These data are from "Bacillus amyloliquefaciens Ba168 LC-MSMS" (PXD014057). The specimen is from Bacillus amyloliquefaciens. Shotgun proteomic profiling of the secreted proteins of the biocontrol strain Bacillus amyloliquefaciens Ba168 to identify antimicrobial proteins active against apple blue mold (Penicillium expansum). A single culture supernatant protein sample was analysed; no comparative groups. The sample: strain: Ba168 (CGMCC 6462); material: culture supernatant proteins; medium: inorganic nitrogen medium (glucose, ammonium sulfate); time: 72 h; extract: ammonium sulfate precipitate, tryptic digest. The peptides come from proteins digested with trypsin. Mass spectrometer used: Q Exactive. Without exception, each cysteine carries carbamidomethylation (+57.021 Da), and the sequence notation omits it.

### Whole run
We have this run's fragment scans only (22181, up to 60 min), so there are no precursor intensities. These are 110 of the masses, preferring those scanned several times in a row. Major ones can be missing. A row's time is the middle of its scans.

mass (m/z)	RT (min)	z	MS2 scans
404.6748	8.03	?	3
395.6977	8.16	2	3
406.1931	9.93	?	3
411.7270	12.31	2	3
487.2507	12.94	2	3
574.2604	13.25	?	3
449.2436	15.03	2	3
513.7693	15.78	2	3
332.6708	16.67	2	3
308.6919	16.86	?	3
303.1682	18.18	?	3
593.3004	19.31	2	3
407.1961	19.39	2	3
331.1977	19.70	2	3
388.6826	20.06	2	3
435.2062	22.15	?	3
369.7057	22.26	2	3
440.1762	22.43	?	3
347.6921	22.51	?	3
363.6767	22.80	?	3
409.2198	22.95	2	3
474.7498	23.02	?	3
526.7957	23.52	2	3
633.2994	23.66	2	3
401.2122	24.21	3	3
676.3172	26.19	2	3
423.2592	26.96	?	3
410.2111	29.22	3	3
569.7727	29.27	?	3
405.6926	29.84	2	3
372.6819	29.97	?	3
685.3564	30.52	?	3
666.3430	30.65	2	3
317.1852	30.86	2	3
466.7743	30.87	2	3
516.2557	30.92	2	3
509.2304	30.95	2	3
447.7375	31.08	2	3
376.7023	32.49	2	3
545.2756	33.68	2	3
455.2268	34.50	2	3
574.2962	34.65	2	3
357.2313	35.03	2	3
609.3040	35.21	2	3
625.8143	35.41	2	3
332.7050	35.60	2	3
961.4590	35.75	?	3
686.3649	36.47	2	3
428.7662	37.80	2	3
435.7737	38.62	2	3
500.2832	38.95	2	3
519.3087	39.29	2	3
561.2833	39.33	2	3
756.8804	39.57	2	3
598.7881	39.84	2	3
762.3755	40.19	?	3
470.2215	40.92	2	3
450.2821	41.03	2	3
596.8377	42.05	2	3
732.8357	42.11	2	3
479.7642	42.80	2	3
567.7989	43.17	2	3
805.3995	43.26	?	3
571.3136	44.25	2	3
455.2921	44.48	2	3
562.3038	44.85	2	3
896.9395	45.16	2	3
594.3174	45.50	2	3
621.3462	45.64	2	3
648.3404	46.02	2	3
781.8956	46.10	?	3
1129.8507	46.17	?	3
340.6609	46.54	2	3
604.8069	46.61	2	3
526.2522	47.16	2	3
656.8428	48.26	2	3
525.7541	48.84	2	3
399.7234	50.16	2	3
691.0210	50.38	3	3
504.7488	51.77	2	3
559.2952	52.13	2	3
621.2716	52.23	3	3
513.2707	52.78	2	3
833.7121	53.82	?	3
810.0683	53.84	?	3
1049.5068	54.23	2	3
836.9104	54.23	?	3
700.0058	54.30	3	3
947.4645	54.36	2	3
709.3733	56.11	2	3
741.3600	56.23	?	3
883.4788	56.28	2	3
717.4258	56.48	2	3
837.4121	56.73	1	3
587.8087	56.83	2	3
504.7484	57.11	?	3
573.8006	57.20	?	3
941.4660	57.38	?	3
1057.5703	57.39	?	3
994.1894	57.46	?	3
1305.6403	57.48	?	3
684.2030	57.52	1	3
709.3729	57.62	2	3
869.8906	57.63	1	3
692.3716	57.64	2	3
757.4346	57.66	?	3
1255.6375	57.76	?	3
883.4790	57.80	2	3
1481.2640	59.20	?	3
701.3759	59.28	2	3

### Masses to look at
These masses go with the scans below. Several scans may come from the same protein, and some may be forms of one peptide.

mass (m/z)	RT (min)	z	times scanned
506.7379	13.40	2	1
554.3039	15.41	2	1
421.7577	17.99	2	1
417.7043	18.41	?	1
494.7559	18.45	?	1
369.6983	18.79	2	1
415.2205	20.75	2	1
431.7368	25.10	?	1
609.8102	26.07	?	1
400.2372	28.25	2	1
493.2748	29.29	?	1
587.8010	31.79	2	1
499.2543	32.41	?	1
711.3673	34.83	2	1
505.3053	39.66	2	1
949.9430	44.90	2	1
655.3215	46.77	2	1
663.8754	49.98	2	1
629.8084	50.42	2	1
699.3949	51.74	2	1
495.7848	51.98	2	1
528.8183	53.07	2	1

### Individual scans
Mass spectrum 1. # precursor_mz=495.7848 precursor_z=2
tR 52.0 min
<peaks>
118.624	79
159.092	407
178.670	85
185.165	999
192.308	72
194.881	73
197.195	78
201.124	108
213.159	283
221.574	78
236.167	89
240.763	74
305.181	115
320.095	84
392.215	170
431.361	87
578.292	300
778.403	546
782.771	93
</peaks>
Matches:
1. VISIWSSAK, almost certain, 99%
Fragment matches:
<peaks>
118.624	79 (?)
159.092	407 (imm. W)
178.670	85 (?)
185.165	999 (a2+)
192.308	72 (?)
194.881	73 (?)
197.195	78 (?)
201.124	108 (y2-NH3+)
213.159	283 (b2+)
221.574	78 (?)
236.167	89 (?)
240.763	74 (?)
305.181	115 (y3+)
320.095	84 (?)
392.215	170 (y4+)
431.361	87 (?)
578.292	300 (y5+)
778.403	546 (y7+)
782.771	93 (?)
</peaks>

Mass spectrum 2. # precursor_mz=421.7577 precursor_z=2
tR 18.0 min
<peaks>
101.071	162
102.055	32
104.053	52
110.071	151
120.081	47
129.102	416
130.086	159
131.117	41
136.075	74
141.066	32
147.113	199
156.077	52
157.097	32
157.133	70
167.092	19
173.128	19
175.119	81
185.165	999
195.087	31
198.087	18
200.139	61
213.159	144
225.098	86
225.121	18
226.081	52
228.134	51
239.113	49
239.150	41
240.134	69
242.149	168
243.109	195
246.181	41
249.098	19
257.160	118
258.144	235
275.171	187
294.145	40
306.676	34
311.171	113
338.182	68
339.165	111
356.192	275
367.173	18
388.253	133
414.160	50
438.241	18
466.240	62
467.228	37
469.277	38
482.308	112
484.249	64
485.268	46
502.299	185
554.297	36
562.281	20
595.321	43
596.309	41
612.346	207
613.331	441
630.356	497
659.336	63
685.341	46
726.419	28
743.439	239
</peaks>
Matches:
1. VIQNIQK, almost certain, 99%
Fragment matches:
<peaks>
101.071	162 (imm. Q)
102.055	32 (?)
104.053	52 (?)
110.071	151 (?)
120.081	47 (?)
129.102	416 (y1-H2O+)
130.086	159 (y1-NH3+)
131.117	41 (?)
136.075	74 (?)
141.066	32 (?)
147.113	199 (y1+)
156.077	52 (?)
157.097	32 (?)
157.133	70 (?)
167.092	19 (?)
173.128	19 (?)
175.119	81 (?)
185.165	999 (a2+)
195.087	31 (?)
198.087	18 (?)
200.139	61 (internal NI-CO)
213.159	144 (b2+)
225.098	86 (?)
225.121	18 (?)
226.081	52 (?)
228.134	51 (internal NI)
239.113	49 (?)
239.150	41 (?)
240.134	69 (?)
242.149	168 (internal IQ)
243.109	195 (internal QN)
246.181	41 (?)
249.098	19 (?)
257.160	118 (y2-H2O+)
258.144	235 (y2-NH3+)
275.171	187 (y2+)
294.145	40 (?)
306.676	34 (?)
311.171	113 (?)
338.182	68 (?)
339.165	111 (?)
356.192	275 (internal IQN)
367.173	18 (?)
388.253	133 (y3+)
414.160	50 (?)
438.241	18 (?)
466.240	62 (?)
467.228	37 (?)
469.277	38 (internal IQNI)
482.308	112 (?)
484.249	64 (internal QNIQ)
485.268	46 (y4-NH3+)
502.299	185 (y4+)
554.297	36 (?)
562.281	20 (?)
595.321	43 (?)
596.309	41 (?)
612.346	207 (?)
613.331	441 (y5-NH3+)
630.356	497 (y5+)
659.336	63 (?)
685.341	46 (?)
726.419	28 (y6-NH3+)
743.439	239 (y6+)
</peaks>

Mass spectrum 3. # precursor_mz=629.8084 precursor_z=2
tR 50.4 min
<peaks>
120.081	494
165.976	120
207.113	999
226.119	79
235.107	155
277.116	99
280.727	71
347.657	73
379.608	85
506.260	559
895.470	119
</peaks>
Matches:
1. SFEFNKPFDK, more likely than not, 80%
2. something unlisted, less likely, 20%
Fragment matches:
<peaks>
120.081	494 (imm. F)
165.976	120 (?)
207.113	999 (a2+)
226.119	79 (?)
235.107	155 (b2+)
277.116	99 (internal FE)
280.727	71 (?)
347.657	73 (?)
379.608	85 (?)
506.260	559 (y4+)
895.470	119 (y7+)
</peaks>

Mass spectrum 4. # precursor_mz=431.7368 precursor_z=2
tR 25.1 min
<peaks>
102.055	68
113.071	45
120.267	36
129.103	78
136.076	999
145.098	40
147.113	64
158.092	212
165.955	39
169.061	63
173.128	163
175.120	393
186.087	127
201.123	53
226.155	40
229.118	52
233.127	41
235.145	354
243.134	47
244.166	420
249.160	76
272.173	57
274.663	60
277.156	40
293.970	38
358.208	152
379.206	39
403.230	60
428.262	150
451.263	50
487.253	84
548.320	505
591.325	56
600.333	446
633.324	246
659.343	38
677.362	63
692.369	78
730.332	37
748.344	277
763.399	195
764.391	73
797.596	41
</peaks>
Matches:
1. VYLENPK, almost certain, 99%
Fragment matches:
<peaks>
102.055	68 (imm. E)
113.071	45 (?)
120.267	36 (?)
129.103	78 (y1-H2O+)
136.076	999 (imm. Y)
145.098	40 (?)
147.113	64 (y1+)
158.092	212 (?)
165.955	39 (?)
169.061	63 (?)
173.128	163 (?)
175.120	393 (?)
186.087	127 (?)
201.123	53 (?)
226.155	40 (y2-H2O+)
229.118	52 (?)
233.127	41 (?)
235.145	354 (a2+)
243.134	47 (internal LE)
244.166	420 (y2+)
249.160	76 (internal YL-CO)
272.173	57 (?)
274.663	60 (?)
277.156	40 (internal YL)
293.970	38 (?)
358.208	152 (y3+)
379.206	39 (?)
403.230	60 (?)
428.262	150 (?)
451.263	50 (?)
487.253	84 (y4+)
548.320	505 (?)
591.325	56 (?)
600.333	446 (y5+)
633.324	246 (?)
659.343	38 (?)
677.362	63 (?)
692.369	78 (?)
730.332	37 (?)
748.344	277 (?)
763.399	195 (y6+)
764.391	73 (?)
797.596	41 (?)
</peaks>

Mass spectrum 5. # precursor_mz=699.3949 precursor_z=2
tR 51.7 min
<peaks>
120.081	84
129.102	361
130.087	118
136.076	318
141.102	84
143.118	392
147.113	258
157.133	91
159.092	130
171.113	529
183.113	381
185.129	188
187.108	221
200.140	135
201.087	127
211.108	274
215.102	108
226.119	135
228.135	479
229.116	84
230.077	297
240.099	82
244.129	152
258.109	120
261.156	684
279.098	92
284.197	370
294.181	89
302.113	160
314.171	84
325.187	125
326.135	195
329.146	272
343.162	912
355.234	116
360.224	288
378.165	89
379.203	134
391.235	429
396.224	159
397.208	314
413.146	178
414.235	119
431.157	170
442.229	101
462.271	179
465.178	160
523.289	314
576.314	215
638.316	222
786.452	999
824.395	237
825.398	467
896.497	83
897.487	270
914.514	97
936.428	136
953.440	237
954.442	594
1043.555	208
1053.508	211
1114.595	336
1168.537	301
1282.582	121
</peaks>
Matches:
1. AVIAEQPINAPFK, almost certain, 99%
Fragment matches:
<peaks>
120.081	84 (imm. F)
129.102	361 (y1-H2O+)
130.087	118 (y1-NH3+)
136.076	318 (?)
141.102	84 (?)
143.118	392 (a2+)
147.113	258 (y1+)
157.133	91 (?)
159.092	130 (?)
171.113	529 (b2+)
183.113	381 (?)
185.129	188 (?)
187.108	221 (?)
200.140	135 (?)
201.087	127 (?)
211.108	274 (?)
215.102	108 (?)
226.119	135 (?)
228.135	479 (?)
229.116	84 (?)
230.077	297 (?)
240.099	82 (?)
244.129	152 (?)
258.109	120 (?)
261.156	684 (?)
279.098	92 (?)
284.197	370 (b3+)
294.181	89 (y2+)
302.113	160 (?)
314.171	84 (internal IAE)
325.187	125 (internal PIN)
326.135	195 (?)
329.146	272 (internal AEQ)
343.162	912 (?)
355.234	116 (b4+)
360.224	288 (?)
378.165	89 (?)
379.203	134 (?)
391.235	429 (y3+)
396.224	159 (internal PINA)
397.208	314 (?)
413.146	178 (?)
414.235	119 (?)
431.157	170 (?)
442.229	101 (internal IAEQ)
462.271	179 (y4+)
465.178	160 (?)
523.289	314 (?)
576.314	215 (y5+)
638.316	222 (?)
786.452	999 (y7+)
824.395	237 (?)
825.398	467 (?)
896.497	83 (?)
897.487	270 (y8-NH3+)
914.514	97 (y8+)
936.428	136 (?)
953.440	237 (?)
954.442	594 (?)
1043.555	208 (y9+)
1053.508	211 (?)
1114.595	336 (y10+)
1168.537	301 (?)
1282.582	121 (?)
</peaks>

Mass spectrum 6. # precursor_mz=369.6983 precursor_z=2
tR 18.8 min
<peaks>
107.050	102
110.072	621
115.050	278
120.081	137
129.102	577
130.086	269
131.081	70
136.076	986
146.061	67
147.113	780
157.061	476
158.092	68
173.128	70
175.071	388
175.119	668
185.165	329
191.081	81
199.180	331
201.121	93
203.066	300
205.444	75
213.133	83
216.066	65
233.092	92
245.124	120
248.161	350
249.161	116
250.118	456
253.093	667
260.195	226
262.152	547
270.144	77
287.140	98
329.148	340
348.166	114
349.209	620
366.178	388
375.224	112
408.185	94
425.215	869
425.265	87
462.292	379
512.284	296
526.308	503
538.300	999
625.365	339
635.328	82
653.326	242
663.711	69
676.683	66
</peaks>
Matches: not identified

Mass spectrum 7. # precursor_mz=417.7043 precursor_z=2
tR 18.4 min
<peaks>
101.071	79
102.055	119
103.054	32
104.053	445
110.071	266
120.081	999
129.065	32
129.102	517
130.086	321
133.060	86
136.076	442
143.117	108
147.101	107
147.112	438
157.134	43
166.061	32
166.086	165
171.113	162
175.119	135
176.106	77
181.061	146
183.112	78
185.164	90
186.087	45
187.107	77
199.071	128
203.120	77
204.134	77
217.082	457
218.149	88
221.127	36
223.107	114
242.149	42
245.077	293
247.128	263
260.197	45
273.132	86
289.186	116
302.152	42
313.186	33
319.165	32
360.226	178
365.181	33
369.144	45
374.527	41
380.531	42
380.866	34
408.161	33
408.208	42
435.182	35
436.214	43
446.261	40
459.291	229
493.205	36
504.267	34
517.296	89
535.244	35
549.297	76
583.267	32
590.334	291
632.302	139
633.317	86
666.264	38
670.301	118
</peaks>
Matches:
1. DEMVAAAK, highly likely, 95%
Fragment matches:
<peaks>
101.071	79 (?)
102.055	119 (imm. E)
103.054	32 (?)
104.053	445 (imm. M)
110.071	266 (?)
120.081	999 (?)
129.065	32 (?)
129.102	517 (y1-H2O+)
130.086	321 (y1-NH3+)
133.060	86 (?)
136.076	442 (?)
143.117	108 (?)
147.101	107 (?)
147.112	438 (y1+)
157.134	43 (?)
166.061	32 (?)
166.086	165 (?)
171.113	162 (?)
175.119	135 (?)
176.106	77 (?)
181.061	146 (?)
183.112	78 (?)
185.164	90 (?)
186.087	45 (?)
187.107	77 (?)
199.071	128 (?)
203.120	77 (?)
204.134	77 (?)
217.082	457 (a2+)
218.149	88 (y2+)
221.127	36 (?)
223.107	114 (?)
242.149	42 (internal VAA)
245.077	293 (b2+)
247.128	263 (?)
260.197	45 (?)
273.132	86 (?)
289.186	116 (y3+)
302.152	42 (internal MVA)
313.186	33 (internal VAAA)
319.165	32 (?)
360.226	178 (y4+)
365.181	33 (?)
369.144	45 (?)
374.527	41 (?)
380.531	42 (?)
380.866	34 (?)
408.161	33 (?)
408.208	42 (?)
435.182	35 (?)
436.214	43 (?)
446.261	40 (?)
459.291	229 (y5+)
493.205	36 (?)
504.267	34 (?)
517.296	89 (?)
535.244	35 (?)
549.297	76 (?)
583.267	32 (?)
590.334	291 (y6+)
632.302	139 (?)
633.317	86 (?)
666.264	38 (?)
670.301	118 (?)
</peaks>

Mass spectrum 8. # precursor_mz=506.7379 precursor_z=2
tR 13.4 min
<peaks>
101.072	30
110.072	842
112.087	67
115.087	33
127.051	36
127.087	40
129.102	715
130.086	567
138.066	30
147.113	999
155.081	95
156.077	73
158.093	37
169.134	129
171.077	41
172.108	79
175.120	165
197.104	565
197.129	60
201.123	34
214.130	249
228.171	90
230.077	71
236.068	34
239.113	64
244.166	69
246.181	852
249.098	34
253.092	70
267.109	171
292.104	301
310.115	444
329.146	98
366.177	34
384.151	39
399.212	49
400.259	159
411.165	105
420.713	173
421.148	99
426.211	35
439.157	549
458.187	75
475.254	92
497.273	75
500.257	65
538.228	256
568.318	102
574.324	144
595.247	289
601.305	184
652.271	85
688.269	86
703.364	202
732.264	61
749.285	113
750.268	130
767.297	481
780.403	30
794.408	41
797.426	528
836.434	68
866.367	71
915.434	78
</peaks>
Matches:
1. GDHEVNDVK, almost certain, 99%
Fragment matches:
<peaks>
101.072	30 (?)
110.072	842 (imm. H)
112.087	67 (?)
115.087	33 (?)
127.051	36 (?)
127.087	40 (?)
129.102	715 (y1-H2O+)
130.086	567 (y1-NH3+)
138.066	30 (?)
147.113	999 (y1+)
155.081	95 (?)
156.077	73 (?)
158.093	37 (?)
169.134	129 (?)
171.077	41 (?)
172.108	79 (?)
175.120	165 (?)
197.104	565 (?)
197.129	60 (?)
201.123	34 (?)
214.130	249 (?)
228.171	90 (y2-H2O+)
230.077	71 (internal ND)
236.068	34 (?)
239.113	64 (internal HE-CO)
244.166	69 (?)
246.181	852 (y2+)
249.098	34 (internal HE-H2O)
253.092	70 (internal DH)
267.109	171 (internal HE)
292.104	301 (b3-H2O+)
310.115	444 (b3+)
329.146	98 (internal VND)
366.177	34 (internal HEV)
384.151	39 (b7++)
399.212	49 (?)
400.259	159 (?)
411.165	105 (a4+)
420.713	173 (y7++)
421.148	99 (b4-H2O+)
426.211	35 (?)
439.157	549 (b4+)
458.187	75 (internal EVND)
475.254	92 (y4+)
497.273	75 (?)
500.257	65 (?)
538.228	256 (b5+)
568.318	102 (?)
574.324	144 (y5+)
595.247	289 (?)
601.305	184 (?)
652.271	85 (b6+)
688.269	86 (?)
703.364	202 (y6+)
732.264	61 (?)
749.285	113 (b7-H2O+)
750.268	130 (b7-NH3+)
767.297	481 (b7+)
780.403	30 (?)
794.408	41 (?)
797.426	528 (?)
836.434	68 (?)
866.367	71 (b8+)
915.434	78 (?)
</peaks>

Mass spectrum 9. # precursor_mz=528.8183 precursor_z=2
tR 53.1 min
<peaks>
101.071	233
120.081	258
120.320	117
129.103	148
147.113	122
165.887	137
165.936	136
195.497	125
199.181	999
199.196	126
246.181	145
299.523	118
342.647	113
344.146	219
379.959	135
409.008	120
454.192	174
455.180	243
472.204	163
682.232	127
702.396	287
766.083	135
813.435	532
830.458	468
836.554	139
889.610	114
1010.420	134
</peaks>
Matches:
1. LLQDIDLVK, highly likely, 85%
2. something unlisted, less likely, 15%
Fragment matches:
<peaks>
101.071	233 (imm. Q)
120.081	258 (?)
120.320	117 (?)
129.103	148 (y1-H2O+)
147.113	122 (y1+)
165.887	137 (?)
165.936	136 (?)
195.497	125 (?)
199.181	999 (a2+)
199.196	126 (?)
246.181	145 (y2+)
299.523	118 (?)
342.647	113 (?)
344.146	219 (internal DID)
379.959	135 (?)
409.008	120 (?)
454.192	174 (?)
455.180	243 (?)
472.204	163 (internal QDID)
682.232	127 (?)
702.396	287 (y6+)
766.083	135 (?)
813.435	532 (y7-NH3+)
830.458	468 (y7+)
836.554	139 (?)
889.610	114 (?)
1010.420	134 (?)
</peaks>

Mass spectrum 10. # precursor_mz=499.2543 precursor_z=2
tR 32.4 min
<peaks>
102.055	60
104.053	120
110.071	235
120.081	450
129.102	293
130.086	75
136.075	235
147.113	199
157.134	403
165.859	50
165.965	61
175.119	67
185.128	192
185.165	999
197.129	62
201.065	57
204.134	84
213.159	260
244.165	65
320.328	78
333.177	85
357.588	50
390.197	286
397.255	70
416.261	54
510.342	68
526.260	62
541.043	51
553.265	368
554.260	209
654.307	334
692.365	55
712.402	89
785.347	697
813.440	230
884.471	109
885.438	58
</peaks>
Matches:
1. IVMTYGGEK, almost certain, 99%
Fragment matches:
<peaks>
102.055	60 (imm. E)
104.053	120 (imm. M)
110.071	235 (?)
120.081	450 (?)
129.102	293 (y1-H2O+)
130.086	75 (y1-NH3+)
136.075	235 (imm. Y)
147.113	199 (y1+)
157.134	403 (?)
165.859	50 (?)
165.965	61 (?)
175.119	67 (?)
185.128	192 (?)
185.165	999 (a2+)
197.129	62 (?)
201.065	57 (?)
204.134	84 (?)
213.159	260 (b2+)
244.165	65 (?)
320.328	78 (?)
333.177	85 (y3+)
357.588	50 (?)
390.197	286 (y4+)
397.255	70 (?)
416.261	54 (?)
510.342	68 (?)
526.260	62 (?)
541.043	51 (?)
553.265	368 (y5+)
554.260	209 (?)
654.307	334 (y6+)
692.365	55 (?)
712.402	89 (?)
785.347	697 (y7+)
813.440	230 (?)
884.471	109 (?)
885.438	58 (?)
</peaks>

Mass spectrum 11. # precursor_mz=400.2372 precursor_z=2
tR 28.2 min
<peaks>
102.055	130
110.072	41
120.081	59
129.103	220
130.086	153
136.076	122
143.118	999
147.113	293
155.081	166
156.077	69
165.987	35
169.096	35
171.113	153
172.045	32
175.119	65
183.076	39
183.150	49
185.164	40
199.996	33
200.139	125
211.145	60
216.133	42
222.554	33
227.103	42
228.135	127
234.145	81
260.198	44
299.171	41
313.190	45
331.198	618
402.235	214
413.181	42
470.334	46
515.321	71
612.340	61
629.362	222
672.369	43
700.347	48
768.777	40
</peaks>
Matches:
1. GINLAPSK, almost certain, 99%
Fragment matches:
<peaks>
102.055	130 (?)
110.072	41 (?)
120.081	59 (?)
129.103	220 (y1-H2O+)
130.086	153 (y1-NH3+)
136.076	122 (?)
143.118	999 (a2+)
147.113	293 (y1+)
155.081	166 (?)
156.077	69 (?)
165.987	35 (?)
169.096	35 (internal AP)
171.113	153 (b2+)
172.045	32 (?)
175.119	65 (?)
183.076	39 (?)
183.150	49 (?)
185.164	40 (?)
199.996	33 (?)
200.139	125 (internal IN-CO)
211.145	60 (?)
216.133	42 (y2-H2O+)
222.554	33 (?)
227.103	42 (?)
228.135	127 (internal IN)
234.145	81 (y2+)
260.198	44 (?)
299.171	41 (internal NLA)
313.190	45 (y3-H2O+)
331.198	618 (y3+)
402.235	214 (y4+)
413.181	42 (?)
470.334	46 (?)
515.321	71 (y5+)
612.340	61 (y6-NH3+)
629.362	222 (y6+)
672.369	43 (?)
700.347	48 (?)
768.777	40 (?)
</peaks>

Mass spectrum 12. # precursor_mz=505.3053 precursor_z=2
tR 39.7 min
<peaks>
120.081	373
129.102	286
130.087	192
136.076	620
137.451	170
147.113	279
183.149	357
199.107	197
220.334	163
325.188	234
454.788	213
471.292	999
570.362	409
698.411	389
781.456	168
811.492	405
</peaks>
Matches:
1. TPLQVPAGVK, almost certain, 99%
Fragment matches:
<peaks>
120.081	373 (?)
129.102	286 (y1-H2O+)
130.087	192 (y1-NH3+)
136.076	620 (?)
137.451	170 (?)
147.113	279 (y1+)
183.149	357 (?)
199.107	197 (b2+)
220.334	163 (?)
325.188	234 (internal QVP)
454.788	213 (y9++)
471.292	999 (y5+)
570.362	409 (y6+)
698.411	389 (y7+)
781.456	168 (?)
811.492	405 (y8+)
</peaks>

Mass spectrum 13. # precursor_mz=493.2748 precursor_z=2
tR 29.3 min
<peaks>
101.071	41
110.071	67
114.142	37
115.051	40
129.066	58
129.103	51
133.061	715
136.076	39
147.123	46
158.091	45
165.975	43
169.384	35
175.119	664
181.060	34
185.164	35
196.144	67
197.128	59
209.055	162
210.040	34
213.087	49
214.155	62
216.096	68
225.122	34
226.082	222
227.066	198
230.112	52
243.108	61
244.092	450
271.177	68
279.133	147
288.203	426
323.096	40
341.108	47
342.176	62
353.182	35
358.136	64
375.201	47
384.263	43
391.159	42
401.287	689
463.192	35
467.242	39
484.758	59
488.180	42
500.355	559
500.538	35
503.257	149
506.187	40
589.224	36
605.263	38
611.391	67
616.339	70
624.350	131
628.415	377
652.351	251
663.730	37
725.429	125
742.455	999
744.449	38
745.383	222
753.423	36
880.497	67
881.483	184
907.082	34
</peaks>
Matches:
1. DQNQVILR, almost certain, 99%
Fragment matches:
<peaks>
101.071	41 (imm. Q)
110.071	67 (?)
114.142	37 (?)
115.051	40 (?)
129.066	58 (?)
129.103	51 (?)
133.061	715 (?)
136.076	39 (?)
147.123	46 (?)
158.091	45 (y1-NH3+)
165.975	43 (?)
169.384	35 (?)
175.119	664 (y1+)
181.060	34 (?)
185.164	35 (?)
196.144	67 (?)
197.128	59 (?)
209.055	162 (?)
210.040	34 (?)
213.087	49 (?)
214.155	62 (?)
216.096	68 (a2+)
225.122	34 (?)
226.082	222 (b2-H2O+)
227.066	198 (b2-NH3+)
230.112	52 (?)
243.108	61 (internal QN)
244.092	450 (b2+)
271.177	68 (y2-NH3+)
279.133	147 (?)
288.203	426 (y2+)
323.096	40 (?)
341.108	47 (b3-NH3+)
342.176	62 (internal NQV)
353.182	35 (?)
358.136	64 (b3+)
375.201	47 (?)
384.263	43 (y3-NH3+)
391.159	42 (?)
401.287	689 (y3+)
463.192	35 (?)
467.242	39 (?)
484.758	59 (parent-NH3++)
488.180	42 (?)
500.355	559 (y4+)
500.538	35 (?)
503.257	149 (?)
506.187	40 (?)
589.224	36 (?)
605.263	38 (?)
611.391	67 (y5-NH3+)
616.339	70 (?)
624.350	131 (?)
628.415	377 (y5+)
652.351	251 (?)
663.730	37 (?)
725.429	125 (y6-NH3+)
742.455	999 (y6+)
744.449	38 (?)
745.383	222 (?)
753.423	36 (?)
880.497	67 (?)
881.483	184 (?)
907.082	34 (?)
</peaks>

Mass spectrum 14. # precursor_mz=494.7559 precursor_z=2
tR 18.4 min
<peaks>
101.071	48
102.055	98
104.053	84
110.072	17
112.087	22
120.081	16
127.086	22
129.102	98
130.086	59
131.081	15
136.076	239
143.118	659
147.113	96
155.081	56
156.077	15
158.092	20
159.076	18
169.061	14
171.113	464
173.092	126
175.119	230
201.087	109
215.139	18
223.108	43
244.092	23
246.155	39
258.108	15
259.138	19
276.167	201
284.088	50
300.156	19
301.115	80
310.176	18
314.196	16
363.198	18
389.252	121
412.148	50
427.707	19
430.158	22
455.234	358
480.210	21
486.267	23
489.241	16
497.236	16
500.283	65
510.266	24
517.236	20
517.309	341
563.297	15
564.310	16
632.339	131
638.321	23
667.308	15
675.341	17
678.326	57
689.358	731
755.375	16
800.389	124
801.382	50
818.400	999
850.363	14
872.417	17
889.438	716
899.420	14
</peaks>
Matches:
1. VAEGDQITR, almost certain, 99%
Fragment matches:
<peaks>
101.071	48 (imm. Q)
102.055	98 (imm. E)
104.053	84 (?)
110.072	17 (?)
112.087	22 (imm. R-NH3)
120.081	16 (?)
127.086	22 (?)
129.102	98 (?)
130.086	59 (?)
131.081	15 (?)
136.076	239 (?)
143.118	659 (a2+)
147.113	96 (?)
155.081	56 (?)
156.077	15 (?)
158.092	20 (y1-NH3+)
159.076	18 (?)
169.061	14 (?)
171.113	464 (b2+)
173.092	126 (internal AE-CO)
175.119	230 (y1+)
201.087	109 (internal AE)
215.139	18 (internal IT)
223.108	43 (?)
244.092	23 (internal DQ)
246.155	39 (?)
258.108	15 (internal AEG)
259.138	19 (y2-NH3+)
276.167	201 (y2+)
284.088	50 (?)
300.156	19 (b3+)
301.115	80 (internal GDQ)
310.176	18 (?)
314.196	16 (?)
363.198	18 (?)
389.252	121 (y3+)
412.148	50 (?)
427.707	19 (?)
430.158	22 (internal EGDQ)
455.234	358 (?)
480.210	21 (?)
486.267	23 (?)
489.241	16 (?)
497.236	16 (?)
500.283	65 (y4-NH3+)
510.266	24 (?)
517.236	20 (?)
517.309	341 (y4+)
563.297	15 (?)
564.310	16 (?)
632.339	131 (y5+)
638.321	23 (?)
667.308	15 (?)
675.341	17 (?)
678.326	57 (?)
689.358	731 (y6+)
755.375	16 (?)
800.389	124 (y7-H2O+)
801.382	50 (y7-NH3+)
818.400	999 (y7+)
850.363	14 (?)
872.417	17 (y8-NH3+)
889.438	716 (y8+)
899.420	14 (?)
</peaks>

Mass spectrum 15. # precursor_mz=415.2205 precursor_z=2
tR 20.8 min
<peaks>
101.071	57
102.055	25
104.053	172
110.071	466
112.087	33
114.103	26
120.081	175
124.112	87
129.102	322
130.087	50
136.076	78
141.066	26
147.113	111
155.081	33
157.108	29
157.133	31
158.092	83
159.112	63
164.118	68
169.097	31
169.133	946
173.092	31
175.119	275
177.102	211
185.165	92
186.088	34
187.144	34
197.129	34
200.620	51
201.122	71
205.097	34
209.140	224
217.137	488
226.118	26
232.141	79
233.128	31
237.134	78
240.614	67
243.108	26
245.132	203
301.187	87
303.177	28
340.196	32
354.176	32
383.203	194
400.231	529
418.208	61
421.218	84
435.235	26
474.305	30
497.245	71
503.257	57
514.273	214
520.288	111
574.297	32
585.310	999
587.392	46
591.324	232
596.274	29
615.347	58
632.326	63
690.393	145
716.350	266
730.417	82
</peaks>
Matches:
1. LMANPAGR, almost certain, 99%
Fragment matches:
<peaks>
101.071	57 (?)
102.055	25 (?)
104.053	172 (imm. M)
110.071	466 (?)
112.087	33 (imm. R-NH3)
114.103	26 (?)
120.081	175 (?)
124.112	87 (?)
129.102	322 (?)
130.087	50 (?)
136.076	78 (?)
141.066	26 (?)
147.113	111 (?)
155.081	33 (?)
157.108	29 (y1-H2O+)
157.133	31 (?)
158.092	83 (y1-NH3+)
159.112	63 (?)
164.118	68 (?)
169.097	31 (internal PA)
169.133	946 (?)
173.092	31 (?)
175.119	275 (y1+)
177.102	211 (?)
185.165	92 (?)
186.088	34 (internal AN)
187.144	34 (?)
197.129	34 (?)
200.620	51 (y4++)
201.122	71 (?)
205.097	34 (?)
209.140	224 (?)
217.137	488 (a2+)
226.118	26 (internal PAG)
232.141	79 (y2+)
233.128	31 (?)
237.134	78 (?)
240.614	67 (?)
243.108	26 (?)
245.132	203 (b2+)
301.187	87 (?)
303.177	28 (y3+)
340.196	32 (?)
354.176	32 (internal ANPA)
383.203	194 (y4-NH3+)
400.231	529 (y4+)
418.208	61 (?)
421.218	84 (?)
435.235	26 (?)
474.305	30 (?)
497.245	71 (y5-NH3+)
503.257	57 (?)
514.273	214 (y5+)
520.288	111 (?)
574.297	32 (?)
585.310	999 (y6+)
587.392	46 (?)
591.324	232 (?)
596.274	29 (?)
615.347	58 (?)
632.326	63 (?)
690.393	145 (?)
716.350	266 (y7+)
730.417	82 (?)
</peaks>

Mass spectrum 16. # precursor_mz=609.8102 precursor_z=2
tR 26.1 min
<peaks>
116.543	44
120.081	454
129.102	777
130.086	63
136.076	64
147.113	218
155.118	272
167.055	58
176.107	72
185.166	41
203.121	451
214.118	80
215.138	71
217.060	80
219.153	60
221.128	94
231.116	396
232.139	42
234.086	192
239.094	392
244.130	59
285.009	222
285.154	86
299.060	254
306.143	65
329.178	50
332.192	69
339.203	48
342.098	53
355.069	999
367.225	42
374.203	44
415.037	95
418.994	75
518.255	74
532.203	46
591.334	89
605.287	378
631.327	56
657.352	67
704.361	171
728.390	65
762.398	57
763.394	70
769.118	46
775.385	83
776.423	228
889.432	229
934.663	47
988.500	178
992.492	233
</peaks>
Matches:
1. VMVNAVSGANEK, almost certain, 99%
Fragment matches:
<peaks>
116.543	44 (?)
120.081	454 (?)
129.102	777 (y1-H2O+)
130.086	63 (y1-NH3+)
136.076	64 (?)
147.113	218 (y1+)
155.118	272 (?)
167.055	58 (?)
176.107	72 (?)
185.166	41 (?)
203.121	451 (a2+)
214.118	80 (?)
215.138	71 (?)
217.060	80 (?)
219.153	60 (?)
221.128	94 (?)
231.116	396 (b2+)
232.139	42 (?)
234.086	192 (?)
239.094	392 (?)
244.130	59 (internal VSG)
285.009	222 (?)
285.154	86 (internal VNA)
299.060	254 (?)
306.143	65 (?)
329.178	50 (?)
332.192	69 (?)
339.203	48 (?)
342.098	53 (?)
355.069	999 (?)
367.225	42 (?)
374.203	44 (?)
415.037	95 (?)
418.994	75 (?)
518.255	74 (y5+)
532.203	46 (?)
591.334	89 (?)
605.287	378 (y6+)
631.327	56 (?)
657.352	67 (?)
704.361	171 (y7+)
728.390	65 (?)
762.398	57 (?)
763.394	70 (?)
769.118	46 (?)
775.385	83 (y8+)
776.423	228 (?)
889.432	229 (y9+)
934.663	47 (?)
988.500	178 (y10+)
992.492	233 (?)
</peaks>

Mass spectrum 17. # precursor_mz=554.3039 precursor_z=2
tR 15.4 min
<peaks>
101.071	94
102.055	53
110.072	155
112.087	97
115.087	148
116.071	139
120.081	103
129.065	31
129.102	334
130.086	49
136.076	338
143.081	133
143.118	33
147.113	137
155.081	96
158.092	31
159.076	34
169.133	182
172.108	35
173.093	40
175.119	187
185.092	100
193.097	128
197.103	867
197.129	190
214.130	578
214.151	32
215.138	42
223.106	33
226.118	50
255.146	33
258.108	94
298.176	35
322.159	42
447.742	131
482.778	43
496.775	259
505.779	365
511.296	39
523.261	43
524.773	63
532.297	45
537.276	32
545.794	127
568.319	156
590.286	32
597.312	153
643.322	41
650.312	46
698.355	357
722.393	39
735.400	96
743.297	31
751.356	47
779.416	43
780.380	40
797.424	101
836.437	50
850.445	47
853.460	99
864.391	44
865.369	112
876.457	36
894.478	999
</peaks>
Matches:
1. GRPVTGPGNRP, almost certain, 99%
Fragment matches:
<peaks>
101.071	94 (?)
102.055	53 (?)
110.072	155 (?)
112.087	97 (imm. R-NH3)
115.087	148 (?)
116.071	139 (y1+)
120.081	103 (?)
129.065	31 (?)
129.102	334 (?)
130.086	49 (?)
136.076	338 (?)
143.081	133 (?)
143.118	33 (?)
147.113	137 (?)
155.081	96 (internal GP)
158.092	31 (?)
159.076	34 (internal TG)
169.133	182 (internal PV-CO)
172.108	35 (?)
173.093	40 (?)
175.119	187 (?)
185.092	100 (?)
193.097	128 (?)
197.103	867 (b2-NH3+)
197.129	190 (internal PV)
214.130	578 (b2+)
214.151	32 (?)
215.138	42 (?)
223.106	33 (?)
226.118	50 (?)
255.146	33 (y2-NH3+)
258.108	94 (?)
298.176	35 (internal PVT)
322.159	42 (?)
447.742	131 (y9++)
482.778	43 (?)
496.775	259 (b10++)
505.779	365 (?)
511.296	39 (b5+)
523.261	43 (y5-NH3+)
524.773	63 (?)
532.297	45 (?)
537.276	32 (?)
545.794	127 (parent-NH3++)
568.319	156 (b6+)
590.286	32 (?)
597.312	153 (y6+)
643.322	41 (?)
650.312	46 (?)
698.355	357 (y7+)
722.393	39 (b8+)
735.400	96 (?)
743.297	31 (?)
751.356	47 (?)
779.416	43 (y8-H2O+)
780.380	40 (?)
797.424	101 (y8+)
836.437	50 (b9+)
850.445	47 (?)
853.460	99 (?)
864.391	44 (?)
865.369	112 (?)
876.457	36 (?)
894.478	999 (y9+)
</peaks>

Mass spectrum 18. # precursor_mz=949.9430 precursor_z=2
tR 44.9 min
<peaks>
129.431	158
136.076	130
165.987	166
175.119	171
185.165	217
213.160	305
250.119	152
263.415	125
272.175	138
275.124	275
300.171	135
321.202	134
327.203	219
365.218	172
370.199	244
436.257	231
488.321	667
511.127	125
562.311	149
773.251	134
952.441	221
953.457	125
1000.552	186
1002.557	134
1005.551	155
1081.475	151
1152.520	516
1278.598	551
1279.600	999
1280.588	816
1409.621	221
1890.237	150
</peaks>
Matches:
1. IVNYEQAENTDGEAFAK, almost certain, 99%
Fragment matches:
<peaks>
129.431	158 (?)
136.076	130 (imm. Y)
165.987	166 (?)
175.119	171 (?)
185.165	217 (a2+)
213.160	305 (b2+)
250.119	152 (?)
263.415	125 (?)
272.175	138 (?)
275.124	275 (?)
300.171	135 (?)
321.202	134 (?)
327.203	219 (b3+)
365.218	172 (y3+)
370.199	244 (?)
436.257	231 (y4+)
488.321	667 (?)
511.127	125 (?)
562.311	149 (?)
773.251	134 (?)
952.441	221 (y9+)
953.457	125 (?)
1000.552	186 (?)
1002.557	134 (?)
1005.551	155 (?)
1081.475	151 (y10+)
1152.520	516 (y11+)
1278.598	551 (?)
1279.600	999 (?)
1280.588	816 (y12+)
1409.621	221 (y13+)
1890.237	150 (?)
</peaks>

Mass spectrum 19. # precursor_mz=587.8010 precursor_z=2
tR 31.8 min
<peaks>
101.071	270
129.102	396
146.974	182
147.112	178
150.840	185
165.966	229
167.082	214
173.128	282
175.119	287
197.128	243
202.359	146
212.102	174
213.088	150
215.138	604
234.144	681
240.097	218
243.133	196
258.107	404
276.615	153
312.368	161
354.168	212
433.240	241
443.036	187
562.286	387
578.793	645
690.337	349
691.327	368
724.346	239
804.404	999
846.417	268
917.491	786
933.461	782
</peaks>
Matches:
1. QEILEEAQSK, almost certain, 99%
Fragment matches:
<peaks>
101.071	270 (a1+)
129.102	396 (y1-H2O+)
146.974	182 (?)
147.112	178 (y1+)
150.840	185 (?)
165.966	229 (?)
167.082	214 (?)
173.128	282 (?)
175.119	287 (?)
197.128	243 (?)
202.359	146 (?)
212.102	174 (?)
213.088	150 (?)
215.138	604 (internal EI-CO)
234.144	681 (y2+)
240.097	218 (b2-H2O+)
243.133	196 (internal EI)
258.107	404 (b2+)
276.615	153 (?)
312.368	161 (?)
354.168	212 (b3-NH3+)
433.240	241 (y4+)
443.036	187 (?)
562.286	387 (y5+)
578.793	645 (parent-H2O++)
690.337	349 (?)
691.327	368 (y6+)
724.346	239 (b6-H2O+)
804.404	999 (y7+)
846.417	268 (?)
917.491	786 (y8+)
933.461	782 (?)
</peaks>

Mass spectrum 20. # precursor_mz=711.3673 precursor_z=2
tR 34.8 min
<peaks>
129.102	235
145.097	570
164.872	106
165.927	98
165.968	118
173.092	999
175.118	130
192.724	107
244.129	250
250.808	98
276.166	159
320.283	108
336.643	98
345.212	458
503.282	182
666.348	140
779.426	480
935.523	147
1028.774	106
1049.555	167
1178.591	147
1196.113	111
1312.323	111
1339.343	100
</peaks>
Matches:
1. TAAENGVLYGTPTK, almost certain, 99%
Fragment matches:
<peaks>
129.102	235 (y1-H2O+)
145.097	570 (a2+)
164.872	106 (?)
165.927	98 (?)
165.968	118 (?)
173.092	999 (b2+)
175.118	130 (?)
192.724	107 (?)
244.129	250 (b3+)
250.808	98 (?)
276.166	159 (?)
320.283	108 (?)
336.643	98 (?)
345.212	458 (y3+)
503.282	182 (y5+)
666.348	140 (y6+)
779.426	480 (y7+)
935.523	147 (y9+)
1028.774	106 (?)
1049.555	167 (y10+)
1178.591	147 (y11+)
1196.113	111 (?)
1312.323	111 (?)
1339.343	100 (?)
</peaks>

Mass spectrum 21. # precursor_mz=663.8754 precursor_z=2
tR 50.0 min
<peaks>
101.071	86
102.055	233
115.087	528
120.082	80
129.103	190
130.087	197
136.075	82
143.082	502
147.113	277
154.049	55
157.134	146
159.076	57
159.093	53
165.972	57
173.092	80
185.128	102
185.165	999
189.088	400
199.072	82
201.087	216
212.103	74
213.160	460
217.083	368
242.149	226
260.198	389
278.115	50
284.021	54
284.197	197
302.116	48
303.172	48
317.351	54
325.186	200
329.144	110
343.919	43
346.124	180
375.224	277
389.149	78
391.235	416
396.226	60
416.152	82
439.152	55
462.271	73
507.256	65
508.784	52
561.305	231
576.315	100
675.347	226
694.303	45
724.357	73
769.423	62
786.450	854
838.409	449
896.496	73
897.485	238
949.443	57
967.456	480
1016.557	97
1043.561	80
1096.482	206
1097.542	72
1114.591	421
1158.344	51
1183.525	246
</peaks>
Compared with scan 5, this peptide measures about 71.04 Da lighter. Recurring here: that scan's y1+, y3+, y4+, y5+, y7+, y9+ and y10+. Shifted by that mass: that scan's b3+ to 213.160 (b2+ here), b4+ to 284.197 (b3+ here).
Matches:
1. VIAEQPINAPFK, almost certain, 99%
Fragment matches:
<peaks>
101.071	86 (imm. Q)
102.055	233 (imm. E)
115.087	528 (?)
120.082	80 (imm. F)
129.103	190 (y1-H2O+)
130.087	197 (y1-NH3+)
136.075	82 (?)
143.082	502 (?)
147.113	277 (y1+)
154.049	55 (?)
157.134	146 (?)
159.076	57 (?)
159.093	53 (?)
165.972	57 (?)
173.092	80 (?)
185.128	102 (?)
185.165	999 (a2+)
189.088	400 (?)
199.072	82 (?)
201.087	216 (?)
212.103	74 (?)
213.160	460 (b2+)
217.083	368 (?)
242.149	226 (?)
260.198	389 (?)
278.115	50 (?)
284.021	54 (?)
284.197	197 (b3+)
302.116	48 (?)
303.172	48 (?)
317.351	54 (?)
325.186	200 (internal PIN)
329.144	110 (internal AEQ)
343.919	43 (?)
346.124	180 (?)
375.224	277 (?)
389.149	78 (?)
391.235	416 (y3+)
396.226	60 (internal PINA)
416.152	82 (?)
439.152	55 (?)
462.271	73 (y4+)
507.256	65 (?)
508.784	52 (?)
561.305	231 (?)
576.315	100 (y5+)
675.347	226 (?)
694.303	45 (?)
724.357	73 (?)
769.423	62 (y7-NH3+)
786.450	854 (y7+)
838.409	449 (?)
896.496	73 (?)
897.485	238 (y8-NH3+)
949.443	57 (?)
967.456	480 (?)
1016.557	97 (?)
1043.561	80 (y9+)
1096.482	206 (?)
1097.542	72 (?)
1114.591	421 (y10+)
1158.344	51 (?)
1183.525	246 (?)
</peaks>

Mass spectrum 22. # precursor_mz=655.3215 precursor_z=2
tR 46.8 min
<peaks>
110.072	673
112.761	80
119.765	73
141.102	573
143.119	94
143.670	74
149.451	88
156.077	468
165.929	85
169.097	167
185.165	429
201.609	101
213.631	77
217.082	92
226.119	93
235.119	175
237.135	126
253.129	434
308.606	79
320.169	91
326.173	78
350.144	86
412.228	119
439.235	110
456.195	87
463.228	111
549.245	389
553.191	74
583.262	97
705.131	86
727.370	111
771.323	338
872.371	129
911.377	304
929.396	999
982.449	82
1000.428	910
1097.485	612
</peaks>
Matches:
1. LVPAGTGMMNYR, almost certain, 99%
Fragment matches:
<peaks>
110.072	673 (?)
112.761	80 (?)
119.765	73 (?)
141.102	573 (internal PA-CO)
143.119	94 (?)
143.670	74 (?)
149.451	88 (?)
156.077	468 (?)
165.929	85 (?)
169.097	167 (internal PA)
185.165	429 (a2+)
201.609	101 (?)
213.631	77 (?)
217.082	92 (?)
226.119	93 (internal PAG)
235.119	175 (?)
237.135	126 (?)
253.129	434 (?)
308.606	79 (?)
320.169	91 (y2-H2O+)
326.173	78 (?)
350.144	86 (?)
412.228	119 (?)
439.235	110 (?)
456.195	87 (y8-H2O++)
463.228	111 (?)
549.245	389 (y10++)
553.191	74 (?)
583.262	97 (y4+)
705.131	86 (?)
727.370	111 (b8+)
771.323	338 (y6+)
872.371	129 (y7+)
911.377	304 (y8-H2O+)
929.396	999 (y8+)
982.449	82 (?)
1000.428	910 (y9+)
1097.485	612 (y10+)
</peaks>

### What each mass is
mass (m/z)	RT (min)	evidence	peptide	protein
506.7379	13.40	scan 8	GDHEVNDVK	proS
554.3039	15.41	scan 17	GRPVTGPGNRP	rpoC
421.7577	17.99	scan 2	VIQNIQK	proS
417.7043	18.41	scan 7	DEMVAAAK	Outer membrane lipoprotein carrier protein LolA (A0AAP3YG81)
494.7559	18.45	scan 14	VAEGDQITR	rpoC
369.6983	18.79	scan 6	unassigned	-
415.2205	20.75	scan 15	LMANPAGR	rpoC
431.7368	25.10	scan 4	VYLENPK	Outer membrane lipoprotein carrier protein LolA (A0AAP3YG81)
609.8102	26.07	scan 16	VMVNAVSGANEK	proS
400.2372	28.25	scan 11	GINLAPSK	hemL
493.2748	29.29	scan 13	DQNQVILR	Outer membrane lipoprotein carrier protein LolA (A0AAP3YG81)
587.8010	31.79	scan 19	QEILEEAQSK	rpoC
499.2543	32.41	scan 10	IVMTYGGEK	Outer membrane lipoprotein carrier protein LolA (A0AAP3YG81)
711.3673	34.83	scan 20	TAAENGVLYGTPTK	hemL
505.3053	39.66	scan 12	TPLQVPAGVK	Outer membrane lipoprotein carrier protein LolA (A0AAP3YG81)
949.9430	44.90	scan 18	IVNYEQAENTDGEAFAK	hemL
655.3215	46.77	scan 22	LVPAGTGMMNYR	rpoC
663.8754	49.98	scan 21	VIAEQPINAPFK	rpoC
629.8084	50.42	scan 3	SFEFNKPFDK (uncertain)	Outer membrane lipoprotein carrier protein LolA (A0AAP3YG81), if the peptide is right
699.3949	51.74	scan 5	AVIAEQPINAPFK	rpoC
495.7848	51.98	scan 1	VISIWSSAK	rpoC
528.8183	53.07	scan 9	LLQDIDLVK	rpoC

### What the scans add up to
- Scans 1, 5, 9, 14, 15, 17, 19, 21 and 22: 9 peptides of DNA-directed RNA polymerase subunit beta' (rpoC, A0AAP3YIJ0). These scans cover residues 178-186, 302-312, 604-616, 670-679, 701-709, 750-757, 1012-1020 and 1170-1181 of its 1199 residues.
- Scans 2, 8 and 16: 3 peptides of Proline--tRNA ligase (proS, A0AAP3YGD3). These scans cover residues 49-55, 296-304 and 352-363 of its 564 residues.
- Scans 4, 7, 10, 12 and 13: 5 peptides of Outer membrane lipoprotein carrier protein LolA (PV946_15705, A0AAP3YG81). These scans cover residues 74-80, 82-89, 230-239, 254-262 and 320-327 of its 335 residues. Scan 3 may belong here too.
- Scans 11, 18 and 20: 3 peptides of Glutamate-1-semialdehyde 2,1-aminomutase (hemL, A0AAP3YIG9). These scans cover residues 79-92, 366-382 and 391-398 of its 429 residues.